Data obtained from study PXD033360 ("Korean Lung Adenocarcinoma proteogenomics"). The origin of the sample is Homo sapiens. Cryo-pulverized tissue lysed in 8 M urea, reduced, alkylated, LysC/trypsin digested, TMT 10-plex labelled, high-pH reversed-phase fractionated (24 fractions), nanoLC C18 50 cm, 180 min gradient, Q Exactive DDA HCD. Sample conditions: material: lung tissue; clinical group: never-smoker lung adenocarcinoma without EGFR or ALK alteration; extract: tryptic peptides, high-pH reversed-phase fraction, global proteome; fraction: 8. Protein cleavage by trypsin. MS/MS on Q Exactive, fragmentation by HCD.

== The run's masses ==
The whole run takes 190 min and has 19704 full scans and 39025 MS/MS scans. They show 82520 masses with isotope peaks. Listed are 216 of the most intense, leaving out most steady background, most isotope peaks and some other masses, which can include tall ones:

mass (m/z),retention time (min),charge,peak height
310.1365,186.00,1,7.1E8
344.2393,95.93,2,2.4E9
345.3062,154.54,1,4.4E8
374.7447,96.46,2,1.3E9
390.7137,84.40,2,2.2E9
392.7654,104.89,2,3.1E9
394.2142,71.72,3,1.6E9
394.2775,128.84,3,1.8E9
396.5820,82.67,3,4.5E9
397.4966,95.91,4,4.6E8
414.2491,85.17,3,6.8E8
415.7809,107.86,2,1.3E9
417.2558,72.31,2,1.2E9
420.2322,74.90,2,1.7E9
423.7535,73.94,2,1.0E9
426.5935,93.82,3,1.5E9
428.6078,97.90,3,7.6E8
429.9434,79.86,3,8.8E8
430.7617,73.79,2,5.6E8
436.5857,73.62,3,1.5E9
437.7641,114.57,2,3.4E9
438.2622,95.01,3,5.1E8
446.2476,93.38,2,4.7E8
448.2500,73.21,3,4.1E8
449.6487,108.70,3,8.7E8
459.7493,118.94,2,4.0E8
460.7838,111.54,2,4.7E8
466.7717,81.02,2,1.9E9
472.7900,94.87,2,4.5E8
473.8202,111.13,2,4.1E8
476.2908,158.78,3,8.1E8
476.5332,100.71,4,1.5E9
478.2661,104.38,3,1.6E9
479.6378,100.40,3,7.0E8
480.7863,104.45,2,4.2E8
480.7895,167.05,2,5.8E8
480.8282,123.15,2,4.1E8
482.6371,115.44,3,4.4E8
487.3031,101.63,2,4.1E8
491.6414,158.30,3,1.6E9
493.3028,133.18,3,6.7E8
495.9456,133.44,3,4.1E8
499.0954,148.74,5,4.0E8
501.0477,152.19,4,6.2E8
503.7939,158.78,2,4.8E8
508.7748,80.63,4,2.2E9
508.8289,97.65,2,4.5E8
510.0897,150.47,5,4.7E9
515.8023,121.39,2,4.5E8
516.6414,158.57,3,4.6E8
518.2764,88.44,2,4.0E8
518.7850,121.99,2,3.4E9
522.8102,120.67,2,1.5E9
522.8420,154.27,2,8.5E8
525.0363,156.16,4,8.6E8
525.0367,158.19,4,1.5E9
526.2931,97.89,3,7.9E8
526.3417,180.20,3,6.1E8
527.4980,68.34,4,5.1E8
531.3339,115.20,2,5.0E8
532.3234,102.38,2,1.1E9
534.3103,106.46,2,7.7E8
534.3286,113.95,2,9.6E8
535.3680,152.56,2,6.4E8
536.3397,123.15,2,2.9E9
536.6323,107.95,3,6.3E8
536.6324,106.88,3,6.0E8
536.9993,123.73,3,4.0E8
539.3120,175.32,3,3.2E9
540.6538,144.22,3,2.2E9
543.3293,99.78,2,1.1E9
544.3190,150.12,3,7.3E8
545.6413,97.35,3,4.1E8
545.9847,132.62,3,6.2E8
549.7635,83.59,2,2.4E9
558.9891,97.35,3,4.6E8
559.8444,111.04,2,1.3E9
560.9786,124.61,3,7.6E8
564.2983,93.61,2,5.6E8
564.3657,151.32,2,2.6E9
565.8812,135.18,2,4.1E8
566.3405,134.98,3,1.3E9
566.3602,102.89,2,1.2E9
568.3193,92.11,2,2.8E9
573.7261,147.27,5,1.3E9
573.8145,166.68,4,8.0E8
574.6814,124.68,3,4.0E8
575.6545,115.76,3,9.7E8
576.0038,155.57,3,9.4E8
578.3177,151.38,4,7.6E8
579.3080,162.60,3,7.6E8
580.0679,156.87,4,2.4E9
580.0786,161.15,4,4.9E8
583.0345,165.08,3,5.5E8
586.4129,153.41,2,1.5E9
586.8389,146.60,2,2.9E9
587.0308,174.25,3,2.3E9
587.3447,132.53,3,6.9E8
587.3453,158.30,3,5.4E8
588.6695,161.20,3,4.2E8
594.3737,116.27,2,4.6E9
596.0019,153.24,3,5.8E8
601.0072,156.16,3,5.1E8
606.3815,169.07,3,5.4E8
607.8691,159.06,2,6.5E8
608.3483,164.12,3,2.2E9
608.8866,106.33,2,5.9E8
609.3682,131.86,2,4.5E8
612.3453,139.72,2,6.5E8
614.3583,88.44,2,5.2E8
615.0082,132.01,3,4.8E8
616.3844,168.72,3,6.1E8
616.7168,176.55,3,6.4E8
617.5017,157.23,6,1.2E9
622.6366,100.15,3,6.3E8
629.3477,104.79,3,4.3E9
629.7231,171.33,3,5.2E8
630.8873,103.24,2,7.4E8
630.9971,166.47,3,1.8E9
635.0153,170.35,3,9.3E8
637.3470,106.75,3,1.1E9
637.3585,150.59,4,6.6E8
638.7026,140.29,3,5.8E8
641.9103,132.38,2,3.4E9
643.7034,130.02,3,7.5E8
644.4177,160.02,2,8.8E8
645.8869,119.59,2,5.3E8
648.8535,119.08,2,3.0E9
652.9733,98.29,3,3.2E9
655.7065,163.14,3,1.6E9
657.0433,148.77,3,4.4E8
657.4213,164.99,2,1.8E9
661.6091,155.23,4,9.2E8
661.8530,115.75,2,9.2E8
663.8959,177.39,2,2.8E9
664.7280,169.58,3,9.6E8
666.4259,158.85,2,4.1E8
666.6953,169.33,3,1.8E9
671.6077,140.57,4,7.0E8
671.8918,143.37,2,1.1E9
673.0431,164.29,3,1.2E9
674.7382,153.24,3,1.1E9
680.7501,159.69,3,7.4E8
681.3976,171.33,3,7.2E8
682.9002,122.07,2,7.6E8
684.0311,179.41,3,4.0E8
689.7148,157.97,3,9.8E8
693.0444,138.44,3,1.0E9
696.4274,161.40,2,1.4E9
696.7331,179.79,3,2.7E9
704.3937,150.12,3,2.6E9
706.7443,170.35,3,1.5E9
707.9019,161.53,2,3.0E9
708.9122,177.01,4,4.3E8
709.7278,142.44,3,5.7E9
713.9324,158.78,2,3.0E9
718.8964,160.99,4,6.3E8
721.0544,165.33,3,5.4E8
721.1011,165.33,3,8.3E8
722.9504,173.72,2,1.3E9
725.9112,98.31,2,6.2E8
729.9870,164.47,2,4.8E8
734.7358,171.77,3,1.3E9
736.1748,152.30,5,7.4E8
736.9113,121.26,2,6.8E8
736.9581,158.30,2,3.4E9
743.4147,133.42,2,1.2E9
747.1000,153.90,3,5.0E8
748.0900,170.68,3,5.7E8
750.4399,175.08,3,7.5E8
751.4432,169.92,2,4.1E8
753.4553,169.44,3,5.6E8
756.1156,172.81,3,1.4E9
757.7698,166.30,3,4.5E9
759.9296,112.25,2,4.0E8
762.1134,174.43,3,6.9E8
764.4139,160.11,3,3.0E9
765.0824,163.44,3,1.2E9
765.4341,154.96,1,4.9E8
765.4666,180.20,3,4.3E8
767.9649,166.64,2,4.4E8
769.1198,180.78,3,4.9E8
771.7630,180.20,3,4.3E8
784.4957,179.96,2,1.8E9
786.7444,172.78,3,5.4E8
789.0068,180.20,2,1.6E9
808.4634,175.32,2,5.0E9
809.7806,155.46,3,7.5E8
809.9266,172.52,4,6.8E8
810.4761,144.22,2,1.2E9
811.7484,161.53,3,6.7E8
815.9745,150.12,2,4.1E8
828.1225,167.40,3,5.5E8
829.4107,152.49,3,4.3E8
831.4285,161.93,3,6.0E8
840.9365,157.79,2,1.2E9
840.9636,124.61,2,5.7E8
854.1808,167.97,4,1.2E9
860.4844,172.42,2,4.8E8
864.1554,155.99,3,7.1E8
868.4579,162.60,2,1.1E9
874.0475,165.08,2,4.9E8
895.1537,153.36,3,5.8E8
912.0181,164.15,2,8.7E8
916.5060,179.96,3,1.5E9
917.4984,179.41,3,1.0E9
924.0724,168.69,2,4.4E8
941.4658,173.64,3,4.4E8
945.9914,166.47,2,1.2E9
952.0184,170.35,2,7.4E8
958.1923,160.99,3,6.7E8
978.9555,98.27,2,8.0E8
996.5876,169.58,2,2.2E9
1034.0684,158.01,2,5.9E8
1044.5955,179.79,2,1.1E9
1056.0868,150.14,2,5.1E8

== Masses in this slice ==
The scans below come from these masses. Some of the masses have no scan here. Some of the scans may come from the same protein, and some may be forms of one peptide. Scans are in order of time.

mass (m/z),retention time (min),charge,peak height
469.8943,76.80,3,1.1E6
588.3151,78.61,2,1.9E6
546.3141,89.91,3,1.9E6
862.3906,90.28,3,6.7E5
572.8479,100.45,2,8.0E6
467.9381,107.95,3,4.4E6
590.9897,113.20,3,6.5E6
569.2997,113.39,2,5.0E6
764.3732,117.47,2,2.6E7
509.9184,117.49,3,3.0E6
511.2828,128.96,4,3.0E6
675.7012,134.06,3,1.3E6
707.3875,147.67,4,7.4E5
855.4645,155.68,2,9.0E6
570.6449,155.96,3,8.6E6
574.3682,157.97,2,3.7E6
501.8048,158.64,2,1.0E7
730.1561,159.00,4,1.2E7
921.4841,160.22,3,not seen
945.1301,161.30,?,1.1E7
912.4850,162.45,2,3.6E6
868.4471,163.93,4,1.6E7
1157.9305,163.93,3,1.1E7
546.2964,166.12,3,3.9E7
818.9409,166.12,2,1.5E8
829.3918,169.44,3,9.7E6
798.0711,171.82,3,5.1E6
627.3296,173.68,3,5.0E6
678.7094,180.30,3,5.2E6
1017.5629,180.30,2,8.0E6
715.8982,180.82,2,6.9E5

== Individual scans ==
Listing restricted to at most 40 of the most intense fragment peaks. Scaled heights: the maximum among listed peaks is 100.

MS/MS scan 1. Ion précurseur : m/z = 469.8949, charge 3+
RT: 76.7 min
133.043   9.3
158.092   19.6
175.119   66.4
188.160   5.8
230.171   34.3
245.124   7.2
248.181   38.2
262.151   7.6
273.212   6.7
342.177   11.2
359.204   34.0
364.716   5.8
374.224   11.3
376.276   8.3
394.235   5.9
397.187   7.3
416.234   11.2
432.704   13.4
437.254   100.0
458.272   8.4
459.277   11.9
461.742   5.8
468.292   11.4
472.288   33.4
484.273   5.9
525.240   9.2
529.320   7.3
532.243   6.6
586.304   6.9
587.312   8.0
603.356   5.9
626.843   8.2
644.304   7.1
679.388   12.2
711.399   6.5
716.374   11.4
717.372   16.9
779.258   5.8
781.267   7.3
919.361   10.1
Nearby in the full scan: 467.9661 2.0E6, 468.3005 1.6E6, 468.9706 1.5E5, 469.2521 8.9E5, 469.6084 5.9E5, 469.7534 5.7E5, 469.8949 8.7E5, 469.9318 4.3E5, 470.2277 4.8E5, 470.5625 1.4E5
Peaks accounted for: 133.043 C(cam) immonium; 158.092 y1-NH3; 175.119 y1; 230.171 tag ion; 245.124 y2-NH3; 262.151 y2; 342.177 y3-NH3; 359.204 y3; 472.288 y4; 484.273 b2-NH3; 525.240 b6++; 532.243 y8++; 587.312 y5; 644.304 b3-NH3; 919.361 b5-NH3
Peptide call: [TMT6plex]-DRC[Carbamidomethyl]C[Carbamidomethyl]DIPSR
Conf.: 0.99
Source protein: Collagen alpha-1(XII) chain (COL12A1, Q99715)

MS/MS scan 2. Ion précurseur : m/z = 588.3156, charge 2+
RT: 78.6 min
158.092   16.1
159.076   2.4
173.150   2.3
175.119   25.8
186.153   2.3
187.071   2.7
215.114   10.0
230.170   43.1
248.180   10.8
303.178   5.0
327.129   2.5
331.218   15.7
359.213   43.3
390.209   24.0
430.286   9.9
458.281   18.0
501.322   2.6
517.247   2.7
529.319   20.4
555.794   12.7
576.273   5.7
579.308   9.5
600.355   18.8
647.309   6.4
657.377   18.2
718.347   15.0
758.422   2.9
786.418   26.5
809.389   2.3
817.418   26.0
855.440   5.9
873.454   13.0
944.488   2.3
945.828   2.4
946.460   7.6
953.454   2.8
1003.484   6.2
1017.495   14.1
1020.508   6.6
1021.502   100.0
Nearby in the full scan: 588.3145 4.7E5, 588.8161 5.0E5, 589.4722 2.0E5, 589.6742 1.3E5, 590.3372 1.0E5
Peaks accounted for: 158.092 y1-NH3; 159.076 internal SA; 175.119 y1; 187.071 internal GE; 215.114 y2-NH3; 230.170 tag ion; 303.178 y3; 331.218 a1; 359.213 b1; 390.209 y4; 430.286 a2; 458.281 b2; 501.322 a3; 529.319 b3; 576.273 y6; 579.308 parent-H2O++; 600.355 b4; 647.309 y7; 657.377 b5; 718.347 y8; 758.422 a6; 786.418 b6; 817.418 y9; 855.440 b7-H2O; 873.454 b7; 944.488 b8
Peptide call: [TMT6plex]-EVAAGESAGR
Conf.: 0.99
Source protein: Chloride intracellular channel protein 6 (CLIC6, Q96NY7)

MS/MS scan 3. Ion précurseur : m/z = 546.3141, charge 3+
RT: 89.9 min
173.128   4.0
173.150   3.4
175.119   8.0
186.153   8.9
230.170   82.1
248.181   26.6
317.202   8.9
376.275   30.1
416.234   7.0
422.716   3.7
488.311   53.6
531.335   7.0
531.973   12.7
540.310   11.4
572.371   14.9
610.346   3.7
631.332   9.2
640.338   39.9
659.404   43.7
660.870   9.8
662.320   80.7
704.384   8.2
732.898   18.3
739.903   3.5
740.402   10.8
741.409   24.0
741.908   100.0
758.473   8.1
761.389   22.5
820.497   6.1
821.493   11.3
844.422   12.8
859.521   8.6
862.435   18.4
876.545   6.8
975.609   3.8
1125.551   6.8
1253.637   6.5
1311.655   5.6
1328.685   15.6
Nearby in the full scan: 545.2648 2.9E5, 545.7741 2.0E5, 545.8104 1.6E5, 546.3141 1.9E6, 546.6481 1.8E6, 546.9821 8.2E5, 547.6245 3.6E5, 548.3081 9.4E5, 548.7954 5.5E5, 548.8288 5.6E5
Peaks accounted for: 230.170 tag ion; 317.202 b1; 376.275 y1; 488.311 y7++; 540.310 parent-H2O+++; 572.371 y3-NH3; 610.346 y9++; 631.332 b10++; 659.404 y4-NH3; 660.870 y10++; 662.320 b4; 758.473 y5-NH3; 761.389 b5; 844.422 b6-H2O; 859.521 y6-NH3; 862.435 b6; 876.545 y6; 975.609 y7
Peptide call: [TMT6plex]-STEDVTVSGRK[TMT6plex]
Conf.: 0.99
Source protein: Chloride intracellular channel protein 6 (CLIC6, Q96NY7)

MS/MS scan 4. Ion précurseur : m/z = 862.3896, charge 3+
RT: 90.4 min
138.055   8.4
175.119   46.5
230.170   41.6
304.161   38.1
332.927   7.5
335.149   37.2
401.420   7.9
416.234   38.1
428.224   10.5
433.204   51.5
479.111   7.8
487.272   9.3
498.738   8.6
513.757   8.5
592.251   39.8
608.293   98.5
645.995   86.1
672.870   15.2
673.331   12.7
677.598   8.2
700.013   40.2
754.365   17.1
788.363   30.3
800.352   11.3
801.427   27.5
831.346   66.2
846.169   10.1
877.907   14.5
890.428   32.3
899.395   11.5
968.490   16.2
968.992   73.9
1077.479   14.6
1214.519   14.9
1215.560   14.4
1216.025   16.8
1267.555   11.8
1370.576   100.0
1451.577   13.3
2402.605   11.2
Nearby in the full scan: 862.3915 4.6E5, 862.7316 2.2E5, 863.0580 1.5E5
Peaks accounted for: 175.119 y1; 230.170 tag ion; 304.161 y2; 416.234 b2; 428.224 internal DRVG; 433.204 y3; 487.272 b3; 513.757 b8-NH3++; 608.293 b10++; 673.331 b5; 788.363 b6; 831.346 y7; 877.907 b15++; 899.395 y16++; 1370.576 y12
Peptide call: [TMT6plex]-ADAGEDRVGDGPQQEPGEDEER
Conf.: 0.90
Source protein: Chloride intracellular channel protein 6 (CLIC6, Q96NY7)

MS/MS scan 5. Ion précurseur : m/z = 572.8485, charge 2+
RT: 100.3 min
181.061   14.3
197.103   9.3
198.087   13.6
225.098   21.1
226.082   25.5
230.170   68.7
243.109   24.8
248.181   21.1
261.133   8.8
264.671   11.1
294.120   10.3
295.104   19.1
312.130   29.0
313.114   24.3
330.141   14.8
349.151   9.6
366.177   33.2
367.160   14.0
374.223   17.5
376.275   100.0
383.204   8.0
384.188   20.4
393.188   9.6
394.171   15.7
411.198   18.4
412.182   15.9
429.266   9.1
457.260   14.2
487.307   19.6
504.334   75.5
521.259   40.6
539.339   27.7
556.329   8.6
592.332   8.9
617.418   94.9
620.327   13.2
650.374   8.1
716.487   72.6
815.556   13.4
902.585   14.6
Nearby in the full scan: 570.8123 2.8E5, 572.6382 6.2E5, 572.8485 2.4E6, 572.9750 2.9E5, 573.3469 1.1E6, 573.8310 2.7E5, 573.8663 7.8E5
Peaks accounted for: 225.098 b2-H2O; 226.082 b2-NH3; 230.170 tag ion; 243.109 b2; 312.130 b3-H2O; 313.114 b3-NH3; 330.141 b3; 376.275 y1; 411.198 b4-H2O; 412.182 b4-NH3; 487.307 y2-NH3; 504.334 y2; 617.418 y3; 716.487 y4; 815.556 y5; 902.585 y6
Peptide call: QNSVVLQK[TMT6plex]
Conf.: 0.99
Source protein: Collagen alpha-1(XII) chain (COL12A1, Q99715)

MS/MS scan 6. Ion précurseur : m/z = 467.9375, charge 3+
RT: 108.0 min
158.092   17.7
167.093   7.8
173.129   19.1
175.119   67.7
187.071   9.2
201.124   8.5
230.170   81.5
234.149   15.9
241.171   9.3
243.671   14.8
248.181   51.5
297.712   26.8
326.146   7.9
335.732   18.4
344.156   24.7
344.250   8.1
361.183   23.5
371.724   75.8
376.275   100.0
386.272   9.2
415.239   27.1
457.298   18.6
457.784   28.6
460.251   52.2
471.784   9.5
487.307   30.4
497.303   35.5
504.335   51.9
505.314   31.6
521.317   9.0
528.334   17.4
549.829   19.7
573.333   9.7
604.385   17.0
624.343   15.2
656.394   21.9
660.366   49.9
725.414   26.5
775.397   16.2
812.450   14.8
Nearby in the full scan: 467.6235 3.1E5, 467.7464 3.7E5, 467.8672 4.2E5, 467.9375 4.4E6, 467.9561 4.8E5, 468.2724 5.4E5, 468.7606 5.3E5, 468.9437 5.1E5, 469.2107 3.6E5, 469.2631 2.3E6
Peaks accounted for: 158.092 y1-NH3; 173.129 internal SI-CO; 175.119 y1; 187.071 internal GE; 201.124 internal SI; 230.170 tag ion; 344.156 y3-NH3; 361.183 y3; 371.724 b4++; 386.272 b1; 415.239 b5++; 460.251 y4; 471.784 b6++; 497.303 b2-NH3; 521.317 b7++; 549.829 b8++; 573.333 y5; 660.366 y6; 725.414 b4-NH3; 775.397 y7; 812.450 b5-NH3
Peptide call: [TMT6plex]-RQLDSIVGER
Conf.: 0.99
Source protein: Keratin, type II cytoskeletal 6A (KRT6A, P02538) (or a close relative), a common contaminant

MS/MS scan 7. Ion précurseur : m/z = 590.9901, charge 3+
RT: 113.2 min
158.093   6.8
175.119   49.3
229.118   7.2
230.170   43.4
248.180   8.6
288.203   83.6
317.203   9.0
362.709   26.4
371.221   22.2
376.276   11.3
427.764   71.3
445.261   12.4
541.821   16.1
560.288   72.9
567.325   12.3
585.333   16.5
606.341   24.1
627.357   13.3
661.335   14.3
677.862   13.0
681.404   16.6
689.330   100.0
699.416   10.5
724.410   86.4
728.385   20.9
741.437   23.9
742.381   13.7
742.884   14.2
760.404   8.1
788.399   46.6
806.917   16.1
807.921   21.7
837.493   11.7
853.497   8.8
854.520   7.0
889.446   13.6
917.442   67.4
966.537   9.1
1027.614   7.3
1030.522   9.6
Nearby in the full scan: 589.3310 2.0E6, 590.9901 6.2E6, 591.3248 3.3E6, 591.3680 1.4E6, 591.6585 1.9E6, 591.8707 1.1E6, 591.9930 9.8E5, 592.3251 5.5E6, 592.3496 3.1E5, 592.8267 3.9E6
Peaks accounted for: 158.093 y1-NH3; 175.119 y1; 229.118 internal EV; 230.170 tag ion; 288.203 y2; 317.203 b1; 362.709 y6-NH3++; 371.221 y6++; 427.764 y7++; 445.261 b2; 541.821 y9++; 560.288 b3; 567.325 internal PAREL; 606.341 y10++; 627.357 y5-NH3; 661.335 a4; 677.862 b10++; 689.330 b4; 724.410 y6-NH3; 741.437 y6; 742.381 b11++; 742.884 b11++ isotope; 760.404 a5; 788.399 b5; 837.493 y7-NH3; 854.520 y7; 889.446 a6; 917.442 b6; 966.537 y8-NH3; 1030.522 b7
Peptide call: [TMT6plex]-SQDEVEIPARELR
Conf.: 0.99
Source protein: Collagen alpha-1(XII) chain (COL12A1, Q99715)

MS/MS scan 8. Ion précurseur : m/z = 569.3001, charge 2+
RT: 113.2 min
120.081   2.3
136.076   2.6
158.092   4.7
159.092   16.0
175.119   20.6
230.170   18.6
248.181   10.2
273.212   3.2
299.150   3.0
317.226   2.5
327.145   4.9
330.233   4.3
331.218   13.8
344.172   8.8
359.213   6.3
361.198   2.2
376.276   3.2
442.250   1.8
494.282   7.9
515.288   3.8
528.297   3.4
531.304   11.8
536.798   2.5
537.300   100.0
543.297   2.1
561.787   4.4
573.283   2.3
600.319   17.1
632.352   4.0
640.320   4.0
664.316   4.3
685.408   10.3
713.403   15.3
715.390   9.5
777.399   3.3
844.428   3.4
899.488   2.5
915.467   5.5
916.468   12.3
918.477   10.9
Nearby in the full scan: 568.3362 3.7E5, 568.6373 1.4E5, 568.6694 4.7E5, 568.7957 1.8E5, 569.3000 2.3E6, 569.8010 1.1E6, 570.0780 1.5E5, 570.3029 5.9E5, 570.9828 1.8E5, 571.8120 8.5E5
Peaks accounted for: 158.092 y1-NH3; 159.092 W immonium; 175.119 y1; 230.170 tag ion; 331.218 a1; 344.172 y2-NH3; 359.213 b1; 361.198 y2; 442.250 b2-CH4SO; 531.304 y4; 537.300 parent-CH4SO++; 543.297 b3-CH4SO; 600.319 b4-CH4SO; 632.352 y5; 664.316 b4; 713.403 b5-CH4SO; 715.390 y6-CH4SO; 777.399 b5; 899.488 b6-CH4SO
Peptide call: [TMT6plex]-EM[Oxidation]TGIWR
Conf.: 0.85
Could also be: [TMT6plex]-EM[Oxidation]TGLWR, 0.10
I/L variants: identical fragment masses.
Source protein: Chloride intracellular channel protein 6 (CLIC6, Q96NY7) (or a close relative)

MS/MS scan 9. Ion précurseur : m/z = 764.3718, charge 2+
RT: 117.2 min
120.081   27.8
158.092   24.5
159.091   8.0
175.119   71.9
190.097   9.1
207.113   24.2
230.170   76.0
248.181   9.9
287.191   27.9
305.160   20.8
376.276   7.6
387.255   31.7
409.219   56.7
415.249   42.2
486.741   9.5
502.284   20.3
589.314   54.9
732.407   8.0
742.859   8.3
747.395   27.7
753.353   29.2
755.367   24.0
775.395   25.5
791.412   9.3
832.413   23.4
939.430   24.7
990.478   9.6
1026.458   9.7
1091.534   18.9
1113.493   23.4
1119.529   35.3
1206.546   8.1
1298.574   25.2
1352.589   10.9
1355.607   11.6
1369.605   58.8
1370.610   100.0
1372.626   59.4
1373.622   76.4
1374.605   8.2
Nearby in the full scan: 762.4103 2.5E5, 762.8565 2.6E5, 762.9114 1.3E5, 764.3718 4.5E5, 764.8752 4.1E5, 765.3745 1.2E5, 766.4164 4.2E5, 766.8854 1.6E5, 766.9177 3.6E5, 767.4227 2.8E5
Peaks accounted for: 120.081 F immonium; 158.092 y1-NH3; 159.091 W immonium; 175.119 y1; 230.170 tag ion; 287.191 b1; 305.160 y2-NH3; 387.255 a2; 409.219 y3; 415.249 b2; 502.284 b3; 589.314 b4; 747.395 a5; 753.353 y7; 755.367 parent-H2O++; 775.395 b5; 832.413 b6; 939.430 y8; 990.478 b8; 1026.458 y9; 1091.534 a9; 1113.493 y10; 1119.529 b9; 1206.546 b10
Peptide call: [TMT6plex]-GQSSWGTGESFR
Conf.: 0.99
Source protein: Lamin-B2 (LMNB2, Q03252)

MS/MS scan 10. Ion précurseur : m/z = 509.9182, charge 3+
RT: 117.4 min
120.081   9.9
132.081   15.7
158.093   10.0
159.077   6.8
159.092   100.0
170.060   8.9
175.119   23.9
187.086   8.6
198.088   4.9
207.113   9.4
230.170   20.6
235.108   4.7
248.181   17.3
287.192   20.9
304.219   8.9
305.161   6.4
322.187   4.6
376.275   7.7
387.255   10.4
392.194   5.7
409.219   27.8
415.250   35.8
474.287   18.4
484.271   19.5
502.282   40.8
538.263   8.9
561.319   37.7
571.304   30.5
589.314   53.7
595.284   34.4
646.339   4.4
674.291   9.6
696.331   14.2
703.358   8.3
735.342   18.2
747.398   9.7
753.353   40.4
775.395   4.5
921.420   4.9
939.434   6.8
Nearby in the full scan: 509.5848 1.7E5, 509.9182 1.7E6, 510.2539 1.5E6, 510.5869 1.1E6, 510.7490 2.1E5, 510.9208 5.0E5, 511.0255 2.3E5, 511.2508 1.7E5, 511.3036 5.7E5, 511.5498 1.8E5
Same neutral mass as scan 9, in a different charge state and at about the same time. Shared peaks include that scan's b2, b3, b4, b5, y1, y3, y7 and y8.
Peaks accounted for: 120.081 F immonium; 158.093 y1-NH3; 159.077 internal GT; 159.092 W immonium; 175.119 y1; 207.113 internal SF-CO; 230.170 tag ion; 235.108 internal SF; 287.192 b1; 305.161 y2-NH3; 322.187 y2; 387.255 a2; 392.194 y3-NH3; 409.219 y3; 415.250 b2; 474.287 a3; 484.271 b3-H2O; 502.282 b3; 538.263 y4; 561.319 a4; 571.304 b4-H2O; 589.314 b4; 595.284 y5; 696.331 y6; 735.342 y7-H2O; 747.398 a5; 753.353 y7; 775.395 b5; 921.420 y8-H2O; 939.434 y8
Peptide call: [TMT6plex]-GQSSWGTGESFR
Conf.: 0.99
Source protein: Lamin-B2 (LMNB2, Q03252)

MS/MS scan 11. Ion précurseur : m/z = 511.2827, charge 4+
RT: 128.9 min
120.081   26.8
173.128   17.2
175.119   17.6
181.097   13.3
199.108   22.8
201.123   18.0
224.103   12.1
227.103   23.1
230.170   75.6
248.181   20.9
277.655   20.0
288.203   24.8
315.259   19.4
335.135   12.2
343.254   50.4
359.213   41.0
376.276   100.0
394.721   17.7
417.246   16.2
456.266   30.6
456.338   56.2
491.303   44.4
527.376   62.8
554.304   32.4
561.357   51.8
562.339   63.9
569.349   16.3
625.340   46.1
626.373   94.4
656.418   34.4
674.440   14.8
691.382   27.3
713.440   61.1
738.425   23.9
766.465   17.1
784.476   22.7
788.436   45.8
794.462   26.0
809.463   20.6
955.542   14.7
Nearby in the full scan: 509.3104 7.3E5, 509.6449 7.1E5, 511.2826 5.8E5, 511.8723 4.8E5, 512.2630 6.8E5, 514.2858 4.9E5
Peaks accounted for: 181.097 internal PT-H2O; 199.108 internal PT; 227.103 internal PE; 230.170 tag ion; 315.259 a1; 343.254 b1; 376.276 y1; 394.721 y5++; 456.338 b2; 491.303 y2; 527.376 b3; 562.339 y3; 656.418 b4; 691.382 y4; 713.440 b5; 766.465 b6-H2O; 784.476 b6; 788.436 y5; 955.542 b8
Peptide call: [TMT6plex]-IIAEGANGPTTPEADK[TMT6plex]
Conf.: 0.99
Source protein: Glutamate dehydrogenase 1, mitochondrial (GLUD1, P00367) (or a close relative)

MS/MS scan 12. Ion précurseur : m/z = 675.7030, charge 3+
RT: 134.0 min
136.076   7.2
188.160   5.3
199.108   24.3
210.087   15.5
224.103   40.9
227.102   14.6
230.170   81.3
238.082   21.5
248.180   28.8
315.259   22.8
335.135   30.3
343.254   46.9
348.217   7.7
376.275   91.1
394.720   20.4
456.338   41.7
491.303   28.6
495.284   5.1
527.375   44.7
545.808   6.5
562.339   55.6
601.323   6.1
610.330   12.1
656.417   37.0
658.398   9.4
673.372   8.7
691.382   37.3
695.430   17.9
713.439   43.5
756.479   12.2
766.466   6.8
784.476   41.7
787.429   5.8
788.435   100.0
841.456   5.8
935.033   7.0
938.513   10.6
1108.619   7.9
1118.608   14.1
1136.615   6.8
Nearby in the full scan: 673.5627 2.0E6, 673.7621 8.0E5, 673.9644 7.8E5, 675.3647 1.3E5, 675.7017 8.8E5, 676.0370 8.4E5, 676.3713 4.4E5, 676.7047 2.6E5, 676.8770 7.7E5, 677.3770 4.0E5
Compared with scan 11, the neutral mass is about 17.01 Da lighter. The peaks in common include that scan's b5, b6, y1, y2, y3, y4, y5 and y5++. Moved by the same mass: that scan's b8 to 938.513.
Peaks accounted for: 199.108 internal PT; 227.102 internal PE; 230.170 tag ion; 315.259 a1; 343.254 b1; 376.275 y1; 394.720 y5++; 456.338 b2; 491.303 y2; 527.375 b3; 562.339 y3; 656.417 b4; 673.372 y4-H2O; 691.382 y4; 695.430 b5-H2O; 713.439 b5; 756.479 a6; 766.466 b6-H2O; 784.476 b6; 788.435 y5; 938.513 b8; 1108.619 a10; 1118.608 b10-H2O; 1136.615 b10
Peptide call: [TMT6plex]-IIAEGAN[Ammonia-loss]GPTTPEADK[TMT6plex]
Conf.: 0.70
Could also be: anything else, 0.30
Source protein: Glutamate dehydrogenase 1, mitochondrial (GLUD1, P00367) (or a close relative), if the peptide is right

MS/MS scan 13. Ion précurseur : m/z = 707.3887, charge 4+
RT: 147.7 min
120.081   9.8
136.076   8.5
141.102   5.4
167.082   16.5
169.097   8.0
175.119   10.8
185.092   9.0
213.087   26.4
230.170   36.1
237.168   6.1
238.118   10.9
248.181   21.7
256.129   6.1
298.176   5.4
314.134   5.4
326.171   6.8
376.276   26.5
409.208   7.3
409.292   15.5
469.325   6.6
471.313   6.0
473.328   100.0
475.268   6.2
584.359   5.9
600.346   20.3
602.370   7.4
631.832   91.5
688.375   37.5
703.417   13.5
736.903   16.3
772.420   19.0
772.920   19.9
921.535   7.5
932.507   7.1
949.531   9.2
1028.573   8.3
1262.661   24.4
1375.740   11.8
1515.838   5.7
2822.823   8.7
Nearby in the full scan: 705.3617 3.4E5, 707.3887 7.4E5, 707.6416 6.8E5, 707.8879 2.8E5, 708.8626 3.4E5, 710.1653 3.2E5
Peaks accounted for: 136.076 Y immonium; 141.102 internal PA-CO; 167.082 internal PS-H2O; 169.097 internal PA; 185.092 internal PS; 213.087 internal PD; 230.170 tag ion; 237.168 y2++; 238.118 internal APS-H2O; 256.129 internal APS; 314.134 internal PTD; 326.171 internal DLP; 376.276 y1; 473.328 y2; 475.268 b6++; 584.359 y3-H2O; 602.370 y3; 631.832 b9++; 688.375 b10++; 703.417 y4; 736.903 b11++; 772.420 b12++; 772.920 b12++ isotope; 921.535 a6; 932.507 b6-NH3; 949.531 b6; 1028.573 y7; 1262.661 b9; 1375.740 b10
Peptide call: [TMT6plex]-YRSEALPTDLPAPSAPDLTEPK[TMT6plex]
Conf.: 0.90
Source protein: Glucosidase 2 subunit beta (PRKCSH, P14314)

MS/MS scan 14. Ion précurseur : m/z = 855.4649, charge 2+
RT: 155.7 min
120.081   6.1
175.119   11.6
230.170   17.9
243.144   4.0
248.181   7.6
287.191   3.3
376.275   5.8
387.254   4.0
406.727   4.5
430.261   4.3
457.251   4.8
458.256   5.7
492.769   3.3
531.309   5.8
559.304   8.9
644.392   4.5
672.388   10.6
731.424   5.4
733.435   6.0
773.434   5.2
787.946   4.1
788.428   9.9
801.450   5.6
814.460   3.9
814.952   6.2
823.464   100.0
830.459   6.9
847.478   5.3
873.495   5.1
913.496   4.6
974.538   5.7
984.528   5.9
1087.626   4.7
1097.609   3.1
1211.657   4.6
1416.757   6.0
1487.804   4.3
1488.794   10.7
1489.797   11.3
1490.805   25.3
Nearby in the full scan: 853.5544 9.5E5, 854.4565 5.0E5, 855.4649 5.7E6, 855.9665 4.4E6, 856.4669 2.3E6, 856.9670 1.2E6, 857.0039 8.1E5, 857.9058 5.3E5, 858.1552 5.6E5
Peaks accounted for: 120.081 F immonium; 175.119 y1; 230.170 tag ion; 287.191 b1; 430.261 a3; 458.256 b3; 531.309 a4; 559.304 b4; 644.392 a5; 672.388 b5; 733.435 y6; 773.434 b6; 823.464 parent-CH4SO++; 830.459 b7; 873.495 y8-CH4SO; 913.496 b8-CH4SO; 974.538 y9-CH4SO; 984.528 b9-CH4SO; 1087.626 y10-CH4SO; 1097.609 b10-CH4SO; 1211.657 b11-CH4SO
Peptide call: [TMT6plex]-GGNTLTGM[Oxidation]ALNFIR
Conf.: 0.99
Source protein: Collagen alpha-1(XII) chain (COL12A1, Q99715)

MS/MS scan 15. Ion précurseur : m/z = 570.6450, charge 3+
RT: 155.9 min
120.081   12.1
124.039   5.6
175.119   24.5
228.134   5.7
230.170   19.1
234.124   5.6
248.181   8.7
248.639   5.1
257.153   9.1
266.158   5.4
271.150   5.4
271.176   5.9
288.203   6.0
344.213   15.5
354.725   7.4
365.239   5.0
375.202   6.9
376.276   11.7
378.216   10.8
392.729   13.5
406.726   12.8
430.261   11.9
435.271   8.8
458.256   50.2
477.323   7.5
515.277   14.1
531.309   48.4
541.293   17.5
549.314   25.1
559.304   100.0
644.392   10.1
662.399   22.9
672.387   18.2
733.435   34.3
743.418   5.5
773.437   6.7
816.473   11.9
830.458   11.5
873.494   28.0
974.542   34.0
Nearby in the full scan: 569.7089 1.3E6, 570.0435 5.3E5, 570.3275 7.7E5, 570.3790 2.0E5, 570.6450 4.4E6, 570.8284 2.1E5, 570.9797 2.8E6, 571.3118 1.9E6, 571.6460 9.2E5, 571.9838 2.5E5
The same neutral mass as scan 14, at another charge and at about the same time. The peaks in common include that scan's b3, b4, b5, b6, b7, y1 and y6.
Peaks accounted for: 120.081 F immonium; 175.119 y1; 228.134 internal LN; 230.170 tag ion; 271.176 y2-NH3; 288.203 y2; 344.213 b2; 375.202 internal LNF; 430.261 a3; 435.271 y3; 458.256 b3; 531.309 a4; 541.293 b4-H2O; 549.314 y4; 559.304 b4; 644.392 a5; 662.399 y5; 672.387 b5; 733.435 y6; 773.437 b6; 816.473 y7-CH4SO; 830.458 b7; 873.494 y8-CH4SO; 974.542 y9-CH4SO
Peptide call: [TMT6plex]-GGNTLTGM[Oxidation]ALNFIR
Conf.: 0.99
Source protein: Collagen alpha-1(XII) chain (COL12A1, Q99715)

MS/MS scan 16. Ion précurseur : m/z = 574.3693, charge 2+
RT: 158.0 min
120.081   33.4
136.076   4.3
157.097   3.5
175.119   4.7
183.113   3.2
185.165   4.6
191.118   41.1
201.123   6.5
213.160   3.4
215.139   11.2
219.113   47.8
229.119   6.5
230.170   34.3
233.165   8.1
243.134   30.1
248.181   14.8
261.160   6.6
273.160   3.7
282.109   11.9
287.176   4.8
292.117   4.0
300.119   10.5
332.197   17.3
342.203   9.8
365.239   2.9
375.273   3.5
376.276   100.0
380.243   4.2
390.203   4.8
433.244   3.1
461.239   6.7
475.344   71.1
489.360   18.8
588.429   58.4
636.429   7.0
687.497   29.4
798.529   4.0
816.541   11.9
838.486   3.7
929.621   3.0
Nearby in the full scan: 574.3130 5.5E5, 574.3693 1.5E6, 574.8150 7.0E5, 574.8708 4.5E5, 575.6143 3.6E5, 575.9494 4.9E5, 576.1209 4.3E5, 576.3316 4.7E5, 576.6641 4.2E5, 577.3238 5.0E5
Peaks accounted for: 120.081 F immonium; 185.165 internal VL-CO; 191.118 a2; 201.123 internal EV-CO; 213.160 internal VL; 215.139 internal LE-CO; 219.113 b2; 229.119 internal EV; 230.170 tag ion; 233.165 internal FL-CO; 243.134 internal LE; 261.160 internal FL; 332.197 b3; 342.203 internal LEV; 376.276 y1; 390.203 internal FLE; 433.244 a4; 461.239 b4; 475.344 y2; 588.429 y3; 687.497 y4; 798.529 y5-H2O; 816.541 y5; 929.621 y6
Peptide call: AFLEVLVK[TMT6plex]
Conf.: 0.99
Source protein: Collagen alpha-1(XII) chain (COL12A1, Q99715)

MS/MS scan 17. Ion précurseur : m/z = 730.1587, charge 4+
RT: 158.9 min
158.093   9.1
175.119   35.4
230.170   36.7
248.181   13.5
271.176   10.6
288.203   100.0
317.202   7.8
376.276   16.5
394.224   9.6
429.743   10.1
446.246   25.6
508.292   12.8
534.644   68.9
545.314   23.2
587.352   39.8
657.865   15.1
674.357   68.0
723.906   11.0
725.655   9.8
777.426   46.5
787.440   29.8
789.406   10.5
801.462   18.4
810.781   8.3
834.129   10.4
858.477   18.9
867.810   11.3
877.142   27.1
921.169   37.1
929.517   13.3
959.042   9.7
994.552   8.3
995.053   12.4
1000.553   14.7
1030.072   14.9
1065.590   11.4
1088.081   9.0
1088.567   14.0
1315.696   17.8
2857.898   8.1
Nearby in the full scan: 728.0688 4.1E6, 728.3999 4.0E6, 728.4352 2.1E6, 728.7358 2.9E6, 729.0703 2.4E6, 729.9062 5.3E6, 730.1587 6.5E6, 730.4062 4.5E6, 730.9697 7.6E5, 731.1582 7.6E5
Peaks accounted for: 158.093 y1-NH3; 175.119 y1; 230.170 tag ion; 271.176 y2-NH3; 288.203 y2; 317.202 b1; 446.246 b2; 534.644 y12+++; 545.314 b3; 587.352 y5; 674.357 b4; 725.655 parent-NH3++++; 777.426 b18+++; 787.440 b5; 789.406 y7; 801.462 y12++; 834.129 b20+++; 858.477 b6; 877.142 b21+++; 929.517 b7; 959.042 y15++; 994.552 y16++; 995.053 y16++ isotope; 1000.553 b8; 1030.072 y17++; 1065.590 y18++; 1088.567 y10; 1315.696 b11
Peptide call: [TMT6plex]-SEVELAAALSDK[TMT6plex]RGLESDVAELR selected as M+1
Conf.: 0.99
Source protein: Lamin-B2 (LMNB2, Q03252)

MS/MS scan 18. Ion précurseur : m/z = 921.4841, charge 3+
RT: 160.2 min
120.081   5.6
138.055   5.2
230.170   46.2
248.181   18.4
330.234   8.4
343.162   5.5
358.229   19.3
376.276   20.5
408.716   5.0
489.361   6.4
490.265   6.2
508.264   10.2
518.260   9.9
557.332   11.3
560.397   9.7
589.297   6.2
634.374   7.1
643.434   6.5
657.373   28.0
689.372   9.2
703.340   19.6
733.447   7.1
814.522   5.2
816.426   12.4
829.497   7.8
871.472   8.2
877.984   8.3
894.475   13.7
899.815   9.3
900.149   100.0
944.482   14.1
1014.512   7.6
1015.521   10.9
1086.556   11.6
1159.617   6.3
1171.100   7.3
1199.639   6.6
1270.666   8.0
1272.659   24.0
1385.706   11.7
Peaks accounted for: 230.170 tag ion; 330.234 a1; 358.229 b1; 376.276 y1; 489.361 y2; 490.265 a2; 518.260 b2; 560.397 y3; 589.297 b3; 643.434 y4-CH4SO; 657.373 y10-CH4SO++; 689.372 y10++; 703.340 b4; 816.426 b5; 829.497 y6-CH4SO; 900.149 parent-CH4SO+++; 944.482 b6; 1015.521 b7; 1086.556 b8; 1199.639 b9; 1385.706 b11
Peptide call: [TMT6plex]-QC[Carbamidomethyl]ANLQAAIADAEQRGEM[Oxidation]ALK[TMT6plex]
Conf.: 0.99
Source protein: Keratin, type II cytoskeletal 6A (KRT6A, P02538) (or a close relative), a common contaminant

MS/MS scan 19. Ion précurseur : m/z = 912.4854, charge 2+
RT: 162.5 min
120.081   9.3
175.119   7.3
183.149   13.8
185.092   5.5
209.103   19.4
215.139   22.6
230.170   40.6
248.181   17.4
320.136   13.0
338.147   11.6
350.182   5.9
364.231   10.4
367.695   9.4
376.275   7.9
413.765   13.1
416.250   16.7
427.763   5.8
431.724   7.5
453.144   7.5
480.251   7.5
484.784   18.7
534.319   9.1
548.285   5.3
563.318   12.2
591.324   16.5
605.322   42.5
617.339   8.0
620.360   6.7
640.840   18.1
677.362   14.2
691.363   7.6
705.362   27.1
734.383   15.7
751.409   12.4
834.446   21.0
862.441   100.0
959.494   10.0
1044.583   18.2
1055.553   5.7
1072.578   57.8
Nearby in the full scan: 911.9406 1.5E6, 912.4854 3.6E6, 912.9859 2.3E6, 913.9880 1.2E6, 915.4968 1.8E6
Peaks accounted for: 120.081 F immonium; 185.092 internal SP; 209.103 internal HA; 215.139 y2; 230.170 tag ion; 320.136 internal HAE-H2O; 338.147 internal HAE; 367.695 y7-H2O++; 416.250 b1; 548.285 internal PIHAE; 563.318 b2; 605.322 b8++; 640.840 b9++; 677.362 b3; 705.362 b10++; 734.383 b4; 834.446 a5; 862.441 b5; 959.494 b6; 1044.583 a7; 1055.553 b7-NH3; 1072.578 b7
Peptide call: [TMT6plex]-WFNGQPIHAELSPV
Conf.: 0.99
Source protein: Splicing factor U2AF 35 kDa subunit (U2AF1, Q01081)

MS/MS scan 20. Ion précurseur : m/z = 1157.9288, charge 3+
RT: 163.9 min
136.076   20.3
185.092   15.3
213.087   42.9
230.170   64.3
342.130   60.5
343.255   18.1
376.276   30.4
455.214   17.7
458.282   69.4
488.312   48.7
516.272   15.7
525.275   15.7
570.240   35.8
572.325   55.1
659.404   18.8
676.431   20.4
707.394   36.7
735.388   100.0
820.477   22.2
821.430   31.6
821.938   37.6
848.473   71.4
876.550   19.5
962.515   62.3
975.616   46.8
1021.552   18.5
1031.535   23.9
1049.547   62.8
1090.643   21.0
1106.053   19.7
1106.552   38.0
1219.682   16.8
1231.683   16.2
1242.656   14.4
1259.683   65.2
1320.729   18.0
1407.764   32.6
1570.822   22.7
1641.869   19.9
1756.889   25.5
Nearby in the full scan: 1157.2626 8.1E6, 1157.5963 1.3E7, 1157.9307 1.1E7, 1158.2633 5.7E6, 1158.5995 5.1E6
Peaks accounted for: 136.076 Y immonium; 185.092 internal SP; 213.087 internal PD; 230.170 tag ion; 342.130 internal PDE; 343.255 b1; 376.276 y1; 455.214 internal LPDE; 458.282 b2; 488.312 y7++; 570.240 internal PDEID; 572.325 b3; 659.404 y4-NH3; 676.431 y4; 707.394 a4; 735.388 b4; 820.477 a5; 821.430 y13++; 821.938 y13++ isotope; 848.473 b5; 876.550 y6; 962.515 b6; 975.616 y7; 1021.552 a7; 1031.535 b7-H2O; 1049.547 b7; 1090.643 y8; 1106.053 y18++; 1106.552 y18++ isotope; 1219.682 y9; 1231.683 a9; 1242.656 b9-NH3; 1259.683 b9; 1320.729 y10; 1407.764 y11; 1570.822 y12; 1641.869 y13; 1756.889 y14
Peptide call: [TMT6plex]-LDNYLNSPLPDEIDAYSTEDVTVSGRK[TMT6plex] selected as M+2
Conf.: 0.99
Source protein: Chloride intracellular channel protein 6 (CLIC6, Q96NY7)

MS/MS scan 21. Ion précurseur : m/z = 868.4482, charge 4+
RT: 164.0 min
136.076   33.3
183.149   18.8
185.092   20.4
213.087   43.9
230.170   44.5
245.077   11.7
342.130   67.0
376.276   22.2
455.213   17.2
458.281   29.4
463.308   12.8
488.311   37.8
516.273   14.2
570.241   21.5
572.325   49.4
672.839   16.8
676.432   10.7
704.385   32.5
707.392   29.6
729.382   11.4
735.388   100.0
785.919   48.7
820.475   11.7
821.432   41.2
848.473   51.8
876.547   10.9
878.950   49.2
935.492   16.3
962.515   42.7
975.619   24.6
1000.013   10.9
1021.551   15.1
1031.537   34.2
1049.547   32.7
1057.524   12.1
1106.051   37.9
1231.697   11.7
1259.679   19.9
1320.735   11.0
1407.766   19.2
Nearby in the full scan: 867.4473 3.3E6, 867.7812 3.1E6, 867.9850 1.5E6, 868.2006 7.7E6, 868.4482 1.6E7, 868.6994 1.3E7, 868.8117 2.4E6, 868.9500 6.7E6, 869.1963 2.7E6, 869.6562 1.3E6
Peaks accounted for: 136.076 Y immonium; 185.092 internal SP; 213.087 internal PD; 230.170 tag ion; 245.077 internal DE; 342.130 internal PDE; 376.276 y1; 455.213 internal LPDE; 458.281 b2; 488.311 y7++; 570.241 internal PDEID; 572.325 b3; 676.432 y4; 704.385 y11++; 707.392 a4; 735.388 b4; 785.919 y12++; 820.475 a5; 821.432 y13++; 848.473 b5; 876.547 y6; 878.950 y14++; 935.492 y15++; 962.515 b6; 975.619 y7; 1000.013 y16++; 1021.551 a7; 1031.537 b7-H2O; 1049.547 b7; 1057.524 y17++; 1106.051 y18++; 1231.697 a9; 1259.679 b9; 1320.735 y10; 1407.766 y11
Peptide call: [TMT6plex]-LDNYLNSPLPDEIDAYSTEDVTVSGRK[TMT6plex] selected as M+1
Conf.: 0.99
Source protein: Chloride intracellular channel protein 6 (CLIC6, Q96NY7)

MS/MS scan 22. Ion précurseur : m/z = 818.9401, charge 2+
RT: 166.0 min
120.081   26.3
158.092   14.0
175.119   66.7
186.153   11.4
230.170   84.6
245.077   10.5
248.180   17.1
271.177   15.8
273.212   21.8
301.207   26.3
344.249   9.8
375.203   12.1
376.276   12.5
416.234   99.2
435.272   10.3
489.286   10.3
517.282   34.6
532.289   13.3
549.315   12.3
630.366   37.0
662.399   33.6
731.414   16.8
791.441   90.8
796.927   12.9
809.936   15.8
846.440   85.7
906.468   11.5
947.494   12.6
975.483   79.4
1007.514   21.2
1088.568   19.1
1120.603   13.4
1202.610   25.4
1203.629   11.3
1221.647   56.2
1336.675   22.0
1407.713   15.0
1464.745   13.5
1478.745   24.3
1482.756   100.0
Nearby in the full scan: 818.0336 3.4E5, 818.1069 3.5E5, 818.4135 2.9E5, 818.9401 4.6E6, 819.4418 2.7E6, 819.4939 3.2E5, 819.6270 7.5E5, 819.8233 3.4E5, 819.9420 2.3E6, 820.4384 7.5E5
Peaks accounted for: 120.081 F immonium; 158.092 y1-NH3; 175.119 y1; 230.170 tag ion; 245.077 internal DE; 271.177 y2-NH3; 273.212 a1; 301.207 b1; 375.203 internal INF; 416.234 b2; 435.272 y3; 489.286 a3; 517.282 b3; 532.289 y4-NH3; 549.315 y4; 630.366 b4; 662.399 y5; 731.414 b5; 791.441 y6; 809.936 parent-H2O++; 846.440 b6; 906.468 y7; 947.494 a7; 975.483 b7; 1007.514 y8; 1088.568 b8; 1120.603 y9; 1202.610 b9; 1203.629 y10-H2O; 1221.647 y10; 1336.675 y11
Peptide call: [TMT6plex]-ADTLTDEINFLR
Conf.: 0.99
Source protein: Keratin, type II cytoskeletal 6A (KRT6A, P02538) (or a close relative), a common contaminant

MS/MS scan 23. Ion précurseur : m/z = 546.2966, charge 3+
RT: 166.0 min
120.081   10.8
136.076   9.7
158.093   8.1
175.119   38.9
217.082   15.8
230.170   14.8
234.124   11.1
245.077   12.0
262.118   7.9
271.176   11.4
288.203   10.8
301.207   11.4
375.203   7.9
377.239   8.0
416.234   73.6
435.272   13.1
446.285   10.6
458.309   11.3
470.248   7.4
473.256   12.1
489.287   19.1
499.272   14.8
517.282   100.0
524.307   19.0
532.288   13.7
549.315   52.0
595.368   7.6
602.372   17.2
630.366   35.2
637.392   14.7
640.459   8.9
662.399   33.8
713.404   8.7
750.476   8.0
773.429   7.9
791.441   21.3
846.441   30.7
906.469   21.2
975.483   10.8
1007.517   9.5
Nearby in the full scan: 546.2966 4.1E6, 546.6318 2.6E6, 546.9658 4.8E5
Same neutral mass as scan 22, at another charge and at about the same time. Shared peaks include scan 22's b7, y1, y3, y4, y5, y6, y7 and y8.
Peaks accounted for: 120.081 F immonium; 158.093 y1-NH3; 175.119 y1; 217.082 internal DT; 230.170 tag ion; 234.124 internal NF-CO; 245.077 internal DE; 262.118 internal NF; 271.176 y2-NH3; 288.203 y2; 301.207 b1; 375.203 internal INF; 416.234 b2; 435.272 y3; 489.287 a3; 499.272 b3-H2O; 517.282 b3; 532.288 y4-NH3; 549.315 y4; 602.372 a4; 630.366 b4; 662.399 y5; 713.404 b5-H2O; 773.429 y6-H2O; 791.441 y6; 846.441 b6; 906.469 y7; 975.483 b7; 1007.517 y8
Peptide call: [TMT6plex]-ADTLTDEINFLR
Conf.: 0.99
Source protein: Keratin, type II cytoskeletal 6A (KRT6A, P02538) (or a close relative), a common contaminant

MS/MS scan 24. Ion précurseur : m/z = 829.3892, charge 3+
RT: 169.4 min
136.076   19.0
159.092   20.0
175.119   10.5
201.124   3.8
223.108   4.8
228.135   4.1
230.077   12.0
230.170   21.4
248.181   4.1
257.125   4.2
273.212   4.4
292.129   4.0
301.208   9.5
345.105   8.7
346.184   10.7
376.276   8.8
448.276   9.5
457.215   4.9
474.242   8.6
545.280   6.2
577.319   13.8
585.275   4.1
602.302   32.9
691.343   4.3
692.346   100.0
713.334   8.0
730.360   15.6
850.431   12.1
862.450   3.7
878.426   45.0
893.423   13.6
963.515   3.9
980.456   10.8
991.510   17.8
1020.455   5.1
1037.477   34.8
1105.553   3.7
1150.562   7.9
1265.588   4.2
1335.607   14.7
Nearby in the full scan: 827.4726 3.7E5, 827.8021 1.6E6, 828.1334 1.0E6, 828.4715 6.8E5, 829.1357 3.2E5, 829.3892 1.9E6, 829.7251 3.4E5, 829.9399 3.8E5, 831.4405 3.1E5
Peaks accounted for: -
Peptide call: unknown
Seems to contain ions of: [TMT6plex]-AFEDWLNDDLGSYQGAQGNR/3 at m/z 829.06, with 175.119 y1; 346.184 y3; 448.276 b2; 474.242 y4; 545.280 y5; 577.319 b3; 602.302 y6; 692.346 b4; 730.360 y7; 878.426 b5; 893.423 y8; 980.456 y9; 991.510 b6; 1037.477 y10; 1105.553 b7; 1150.562 y11; 1265.588 y12; 1335.607 b9

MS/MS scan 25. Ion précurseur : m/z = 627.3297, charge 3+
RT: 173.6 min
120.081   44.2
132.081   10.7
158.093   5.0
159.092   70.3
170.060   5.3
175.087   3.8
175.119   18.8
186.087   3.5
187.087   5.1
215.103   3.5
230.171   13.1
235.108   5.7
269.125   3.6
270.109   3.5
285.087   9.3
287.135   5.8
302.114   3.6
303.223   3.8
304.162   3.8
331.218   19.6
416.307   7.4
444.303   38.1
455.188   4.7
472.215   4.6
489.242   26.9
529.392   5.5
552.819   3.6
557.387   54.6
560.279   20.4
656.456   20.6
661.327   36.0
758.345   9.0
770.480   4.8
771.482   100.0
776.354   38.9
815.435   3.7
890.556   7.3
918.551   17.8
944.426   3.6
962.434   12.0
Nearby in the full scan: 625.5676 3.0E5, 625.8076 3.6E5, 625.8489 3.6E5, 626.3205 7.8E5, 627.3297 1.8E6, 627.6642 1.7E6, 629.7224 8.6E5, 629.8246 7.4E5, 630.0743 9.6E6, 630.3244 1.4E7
Peaks accounted for: 120.081 F immonium; 158.093 y1-NH3; 159.092 W immonium; 175.119 y1; 186.087 internal GQ; 215.103 internal VD; 230.171 tag ion; 287.135 y2-NH3; 302.114 internal WD; 303.223 a1; 304.162 y2; 331.218 b1; 416.307 a2; 444.303 b2; 472.215 y4-NH3; 489.242 y4; 529.392 a3; 557.387 b3; 560.279 y5; 656.456 b4; 661.327 y6; 758.345 y7-H2O; 771.482 b5; 776.354 y7; 890.556 a6; 918.551 b6; 944.426 y8-H2O; 962.434 y8
Peptide call: [TMT6plex]-TILVDFWDTAGQER
Conf.: 0.99
Source protein: Rab-like protein 2A (RABL2A, Q9UBK7) (or a close relative)

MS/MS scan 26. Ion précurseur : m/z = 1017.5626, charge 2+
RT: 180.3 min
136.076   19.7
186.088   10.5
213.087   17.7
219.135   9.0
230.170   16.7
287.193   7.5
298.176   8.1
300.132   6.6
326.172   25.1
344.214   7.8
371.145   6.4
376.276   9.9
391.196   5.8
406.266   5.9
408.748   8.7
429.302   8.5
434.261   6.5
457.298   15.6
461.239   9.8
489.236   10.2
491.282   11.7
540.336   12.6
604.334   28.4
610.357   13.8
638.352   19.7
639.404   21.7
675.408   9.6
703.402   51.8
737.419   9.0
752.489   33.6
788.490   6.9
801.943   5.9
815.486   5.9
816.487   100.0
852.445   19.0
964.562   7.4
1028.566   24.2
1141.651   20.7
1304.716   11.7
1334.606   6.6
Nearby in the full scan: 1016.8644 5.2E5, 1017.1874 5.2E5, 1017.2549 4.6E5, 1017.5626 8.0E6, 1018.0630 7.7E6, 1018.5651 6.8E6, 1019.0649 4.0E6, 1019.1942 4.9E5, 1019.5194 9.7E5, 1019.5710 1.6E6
Peaks accounted for: 136.076 Y immonium; 186.088 internal NA; 213.087 internal PD; 219.135 y2; 230.170 tag ion; 300.132 internal NAGG; 326.172 internal IPD; 344.214 b1; 391.196 internal YLN; 429.302 a2; 457.298 b2; 489.236 internal PDLY; 540.336 b3-CH4SO; 604.334 b3; 639.404 b4-CH4SO; 675.408 a4; 703.402 b4; 752.489 b5-CH4SO; 788.490 a5; 816.487 b5; 964.562 b7-CH4SO; 1028.566 b7; 1141.651 b8; 1304.716 b9
Peptide call: [TMT6plex]-NIM[Oxidation]VIPDLYLNAGGVTV
Conf.: 0.99
Source protein: Glutamate dehydrogenase 1, mitochondrial (GLUD1, P00367)

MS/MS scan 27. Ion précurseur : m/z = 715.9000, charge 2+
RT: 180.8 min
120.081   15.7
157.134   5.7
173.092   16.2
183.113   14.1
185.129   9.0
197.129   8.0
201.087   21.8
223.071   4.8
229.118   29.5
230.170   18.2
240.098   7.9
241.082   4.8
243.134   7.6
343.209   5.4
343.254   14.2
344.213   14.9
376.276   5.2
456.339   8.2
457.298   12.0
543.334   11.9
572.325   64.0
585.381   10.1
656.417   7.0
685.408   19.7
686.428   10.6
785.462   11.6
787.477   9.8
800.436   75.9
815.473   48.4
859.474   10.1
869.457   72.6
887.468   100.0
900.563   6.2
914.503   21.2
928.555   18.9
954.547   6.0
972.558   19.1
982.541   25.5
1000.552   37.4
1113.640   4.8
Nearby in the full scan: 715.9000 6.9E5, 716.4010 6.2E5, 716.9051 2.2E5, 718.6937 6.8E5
Peaks accounted for: 157.134 internal IA-CO; 173.092 internal AE-CO; 185.129 internal IA; 201.087 internal AE; 229.118 y2-H2O; 230.170 tag ion; 344.213 b1; 457.298 b2; 572.325 b3; 685.408 b4; 800.436 b5; 859.474 y8; 869.457 b6-H2O; 887.468 b6; 972.558 a7; 982.541 b7-H2O; 1000.552 b7; 1113.640 b8
Peptide call: [TMT6plex]-NLDLDSIIAEV
Conf.: 0.99
Source protein: Keratin, type II cytoskeletal 6A (KRT6A, P02538) (or a close relative), a common contaminant

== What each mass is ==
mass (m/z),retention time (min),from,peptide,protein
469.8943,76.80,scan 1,[TMT6plex]-DRC[Carbamidomethyl]C[Carbamidomethyl]DIPSR,COL12A1
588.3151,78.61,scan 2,[TMT6plex]-EVAAGESAGR,CLIC6
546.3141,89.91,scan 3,[TMT6plex]-STEDVTVSGRK[TMT6plex],CLIC6
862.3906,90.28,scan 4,[TMT6plex]-ADAGEDRVGDGPQQEPGEDEER,CLIC6
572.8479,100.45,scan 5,QNSVVLQK[TMT6plex],COL12A1
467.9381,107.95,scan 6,[TMT6plex]-RQLDSIVGER,"KRT6A (or a close relative), a contaminant"
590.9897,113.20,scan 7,[TMT6plex]-SQDEVEIPARELR,COL12A1
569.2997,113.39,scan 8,[TMT6plex]-EM[Oxidation]TGIWR,CLIC6 (or a close relative)
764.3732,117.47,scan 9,[TMT6plex]-GQSSWGTGESFR,LMNB2
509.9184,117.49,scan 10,[TMT6plex]-GQSSWGTGESFR,LMNB2
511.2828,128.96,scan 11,[TMT6plex]-IIAEGANGPTTPEADK[TMT6plex],GLUD1 (or a close relative)
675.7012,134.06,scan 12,[TMT6plex]-IIAEGAN[Ammonia-loss]GPTTPEADK[TMT6plex] (uncertain),"GLUD1 (or a close relative), if the peptide is right"
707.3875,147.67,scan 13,[TMT6plex]-YRSEALPTDLPAPSAPDLTEPK[TMT6plex],PRKCSH
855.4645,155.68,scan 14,[TMT6plex]-GGNTLTGM[Oxidation]ALNFIR,COL12A1
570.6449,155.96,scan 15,[TMT6plex]-GGNTLTGM[Oxidation]ALNFIR,COL12A1
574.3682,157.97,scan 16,AFLEVLVK[TMT6plex],COL12A1
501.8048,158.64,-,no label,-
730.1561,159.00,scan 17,[TMT6plex]-SEVELAAALSDK[TMT6plex]RGLESDVAELR selected as M+1,LMNB2
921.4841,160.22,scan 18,[TMT6plex]-QC[Carbamidomethyl]ANLQAAIADAEQRGEM[Oxidation]ALK[TMT6plex],"KRT6A (or a close relative), a contaminant"
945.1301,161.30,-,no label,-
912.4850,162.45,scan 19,[TMT6plex]-WFNGQPIHAELSPV,U2AF1
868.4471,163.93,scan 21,[TMT6plex]-LDNYLNSPLPDEIDAYSTEDVTVSGRK[TMT6plex] selected as M+1,CLIC6
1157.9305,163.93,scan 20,[TMT6plex]-LDNYLNSPLPDEIDAYSTEDVTVSGRK[TMT6plex] selected as M+2,CLIC6
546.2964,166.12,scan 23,[TMT6plex]-ADTLTDEINFLR,"KRT6A (or a close relative), a contaminant"
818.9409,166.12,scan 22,[TMT6plex]-ADTLTDEINFLR,"KRT6A (or a close relative), a contaminant"
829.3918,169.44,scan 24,no label,-
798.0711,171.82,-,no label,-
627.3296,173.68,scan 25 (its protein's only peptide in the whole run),[TMT6plex]-TILVDFWDTAGQER,RABL2A (or a close relative) (rests on one peptide)
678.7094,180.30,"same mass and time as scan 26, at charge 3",[TMT6plex]-NIM[Oxidation]VIPDLYLNAGGVTV,GLUD1
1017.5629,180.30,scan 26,[TMT6plex]-NIM[Oxidation]VIPDLYLNAGGVTV,GLUD1
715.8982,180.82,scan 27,[TMT6plex]-NLDLDSIIAEV,"KRT6A (or a close relative), a contaminant"

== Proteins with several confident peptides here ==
- Scans 1, 5, 7, 14, 15 and 16: 5 peptides of Collagen alpha-1(XII) chain (COL12A1, Q99715). These scans cover residues 253-265, 461-468, 1273-1286, 1805-1812 and 2718-2726 of its 3063 residues.
- Scans 2, 3, 4, 8, 20 and 21: 5 peptides of Chloride intracellular channel protein 6 (CLIC6, Q96NY7). These scans cover residues 312-321, 352-373, 603-629 and 665-671 of its 704 residues. 1 of the peptides could also come from a close relative.
- Scans 6, 18, 22, 23 and 27: 4 peptides of Keratin, type II cytoskeletal 6A (KRT6A, P02538), a common contaminant. These scans cover residues 223-232, 288-299, 327-337 and 401-421 of its 564 residues. Each could also come from a close relative.
- Scans 9, 10 and 17: 2 peptides of Lamin-B2 (LMNB2, Q03252). These scans cover residues 159-181 and 550-561 of its 620 residues.
- Scans 11 and 26: 2 peptides of Glutamate dehydrogenase 1, mitochondrial (GLUD1, P00367). These scans cover residues 400-415 and 421-437 of its 558 residues. 1 of the peptides could also come from a close relative. Scan 12 may belong here too.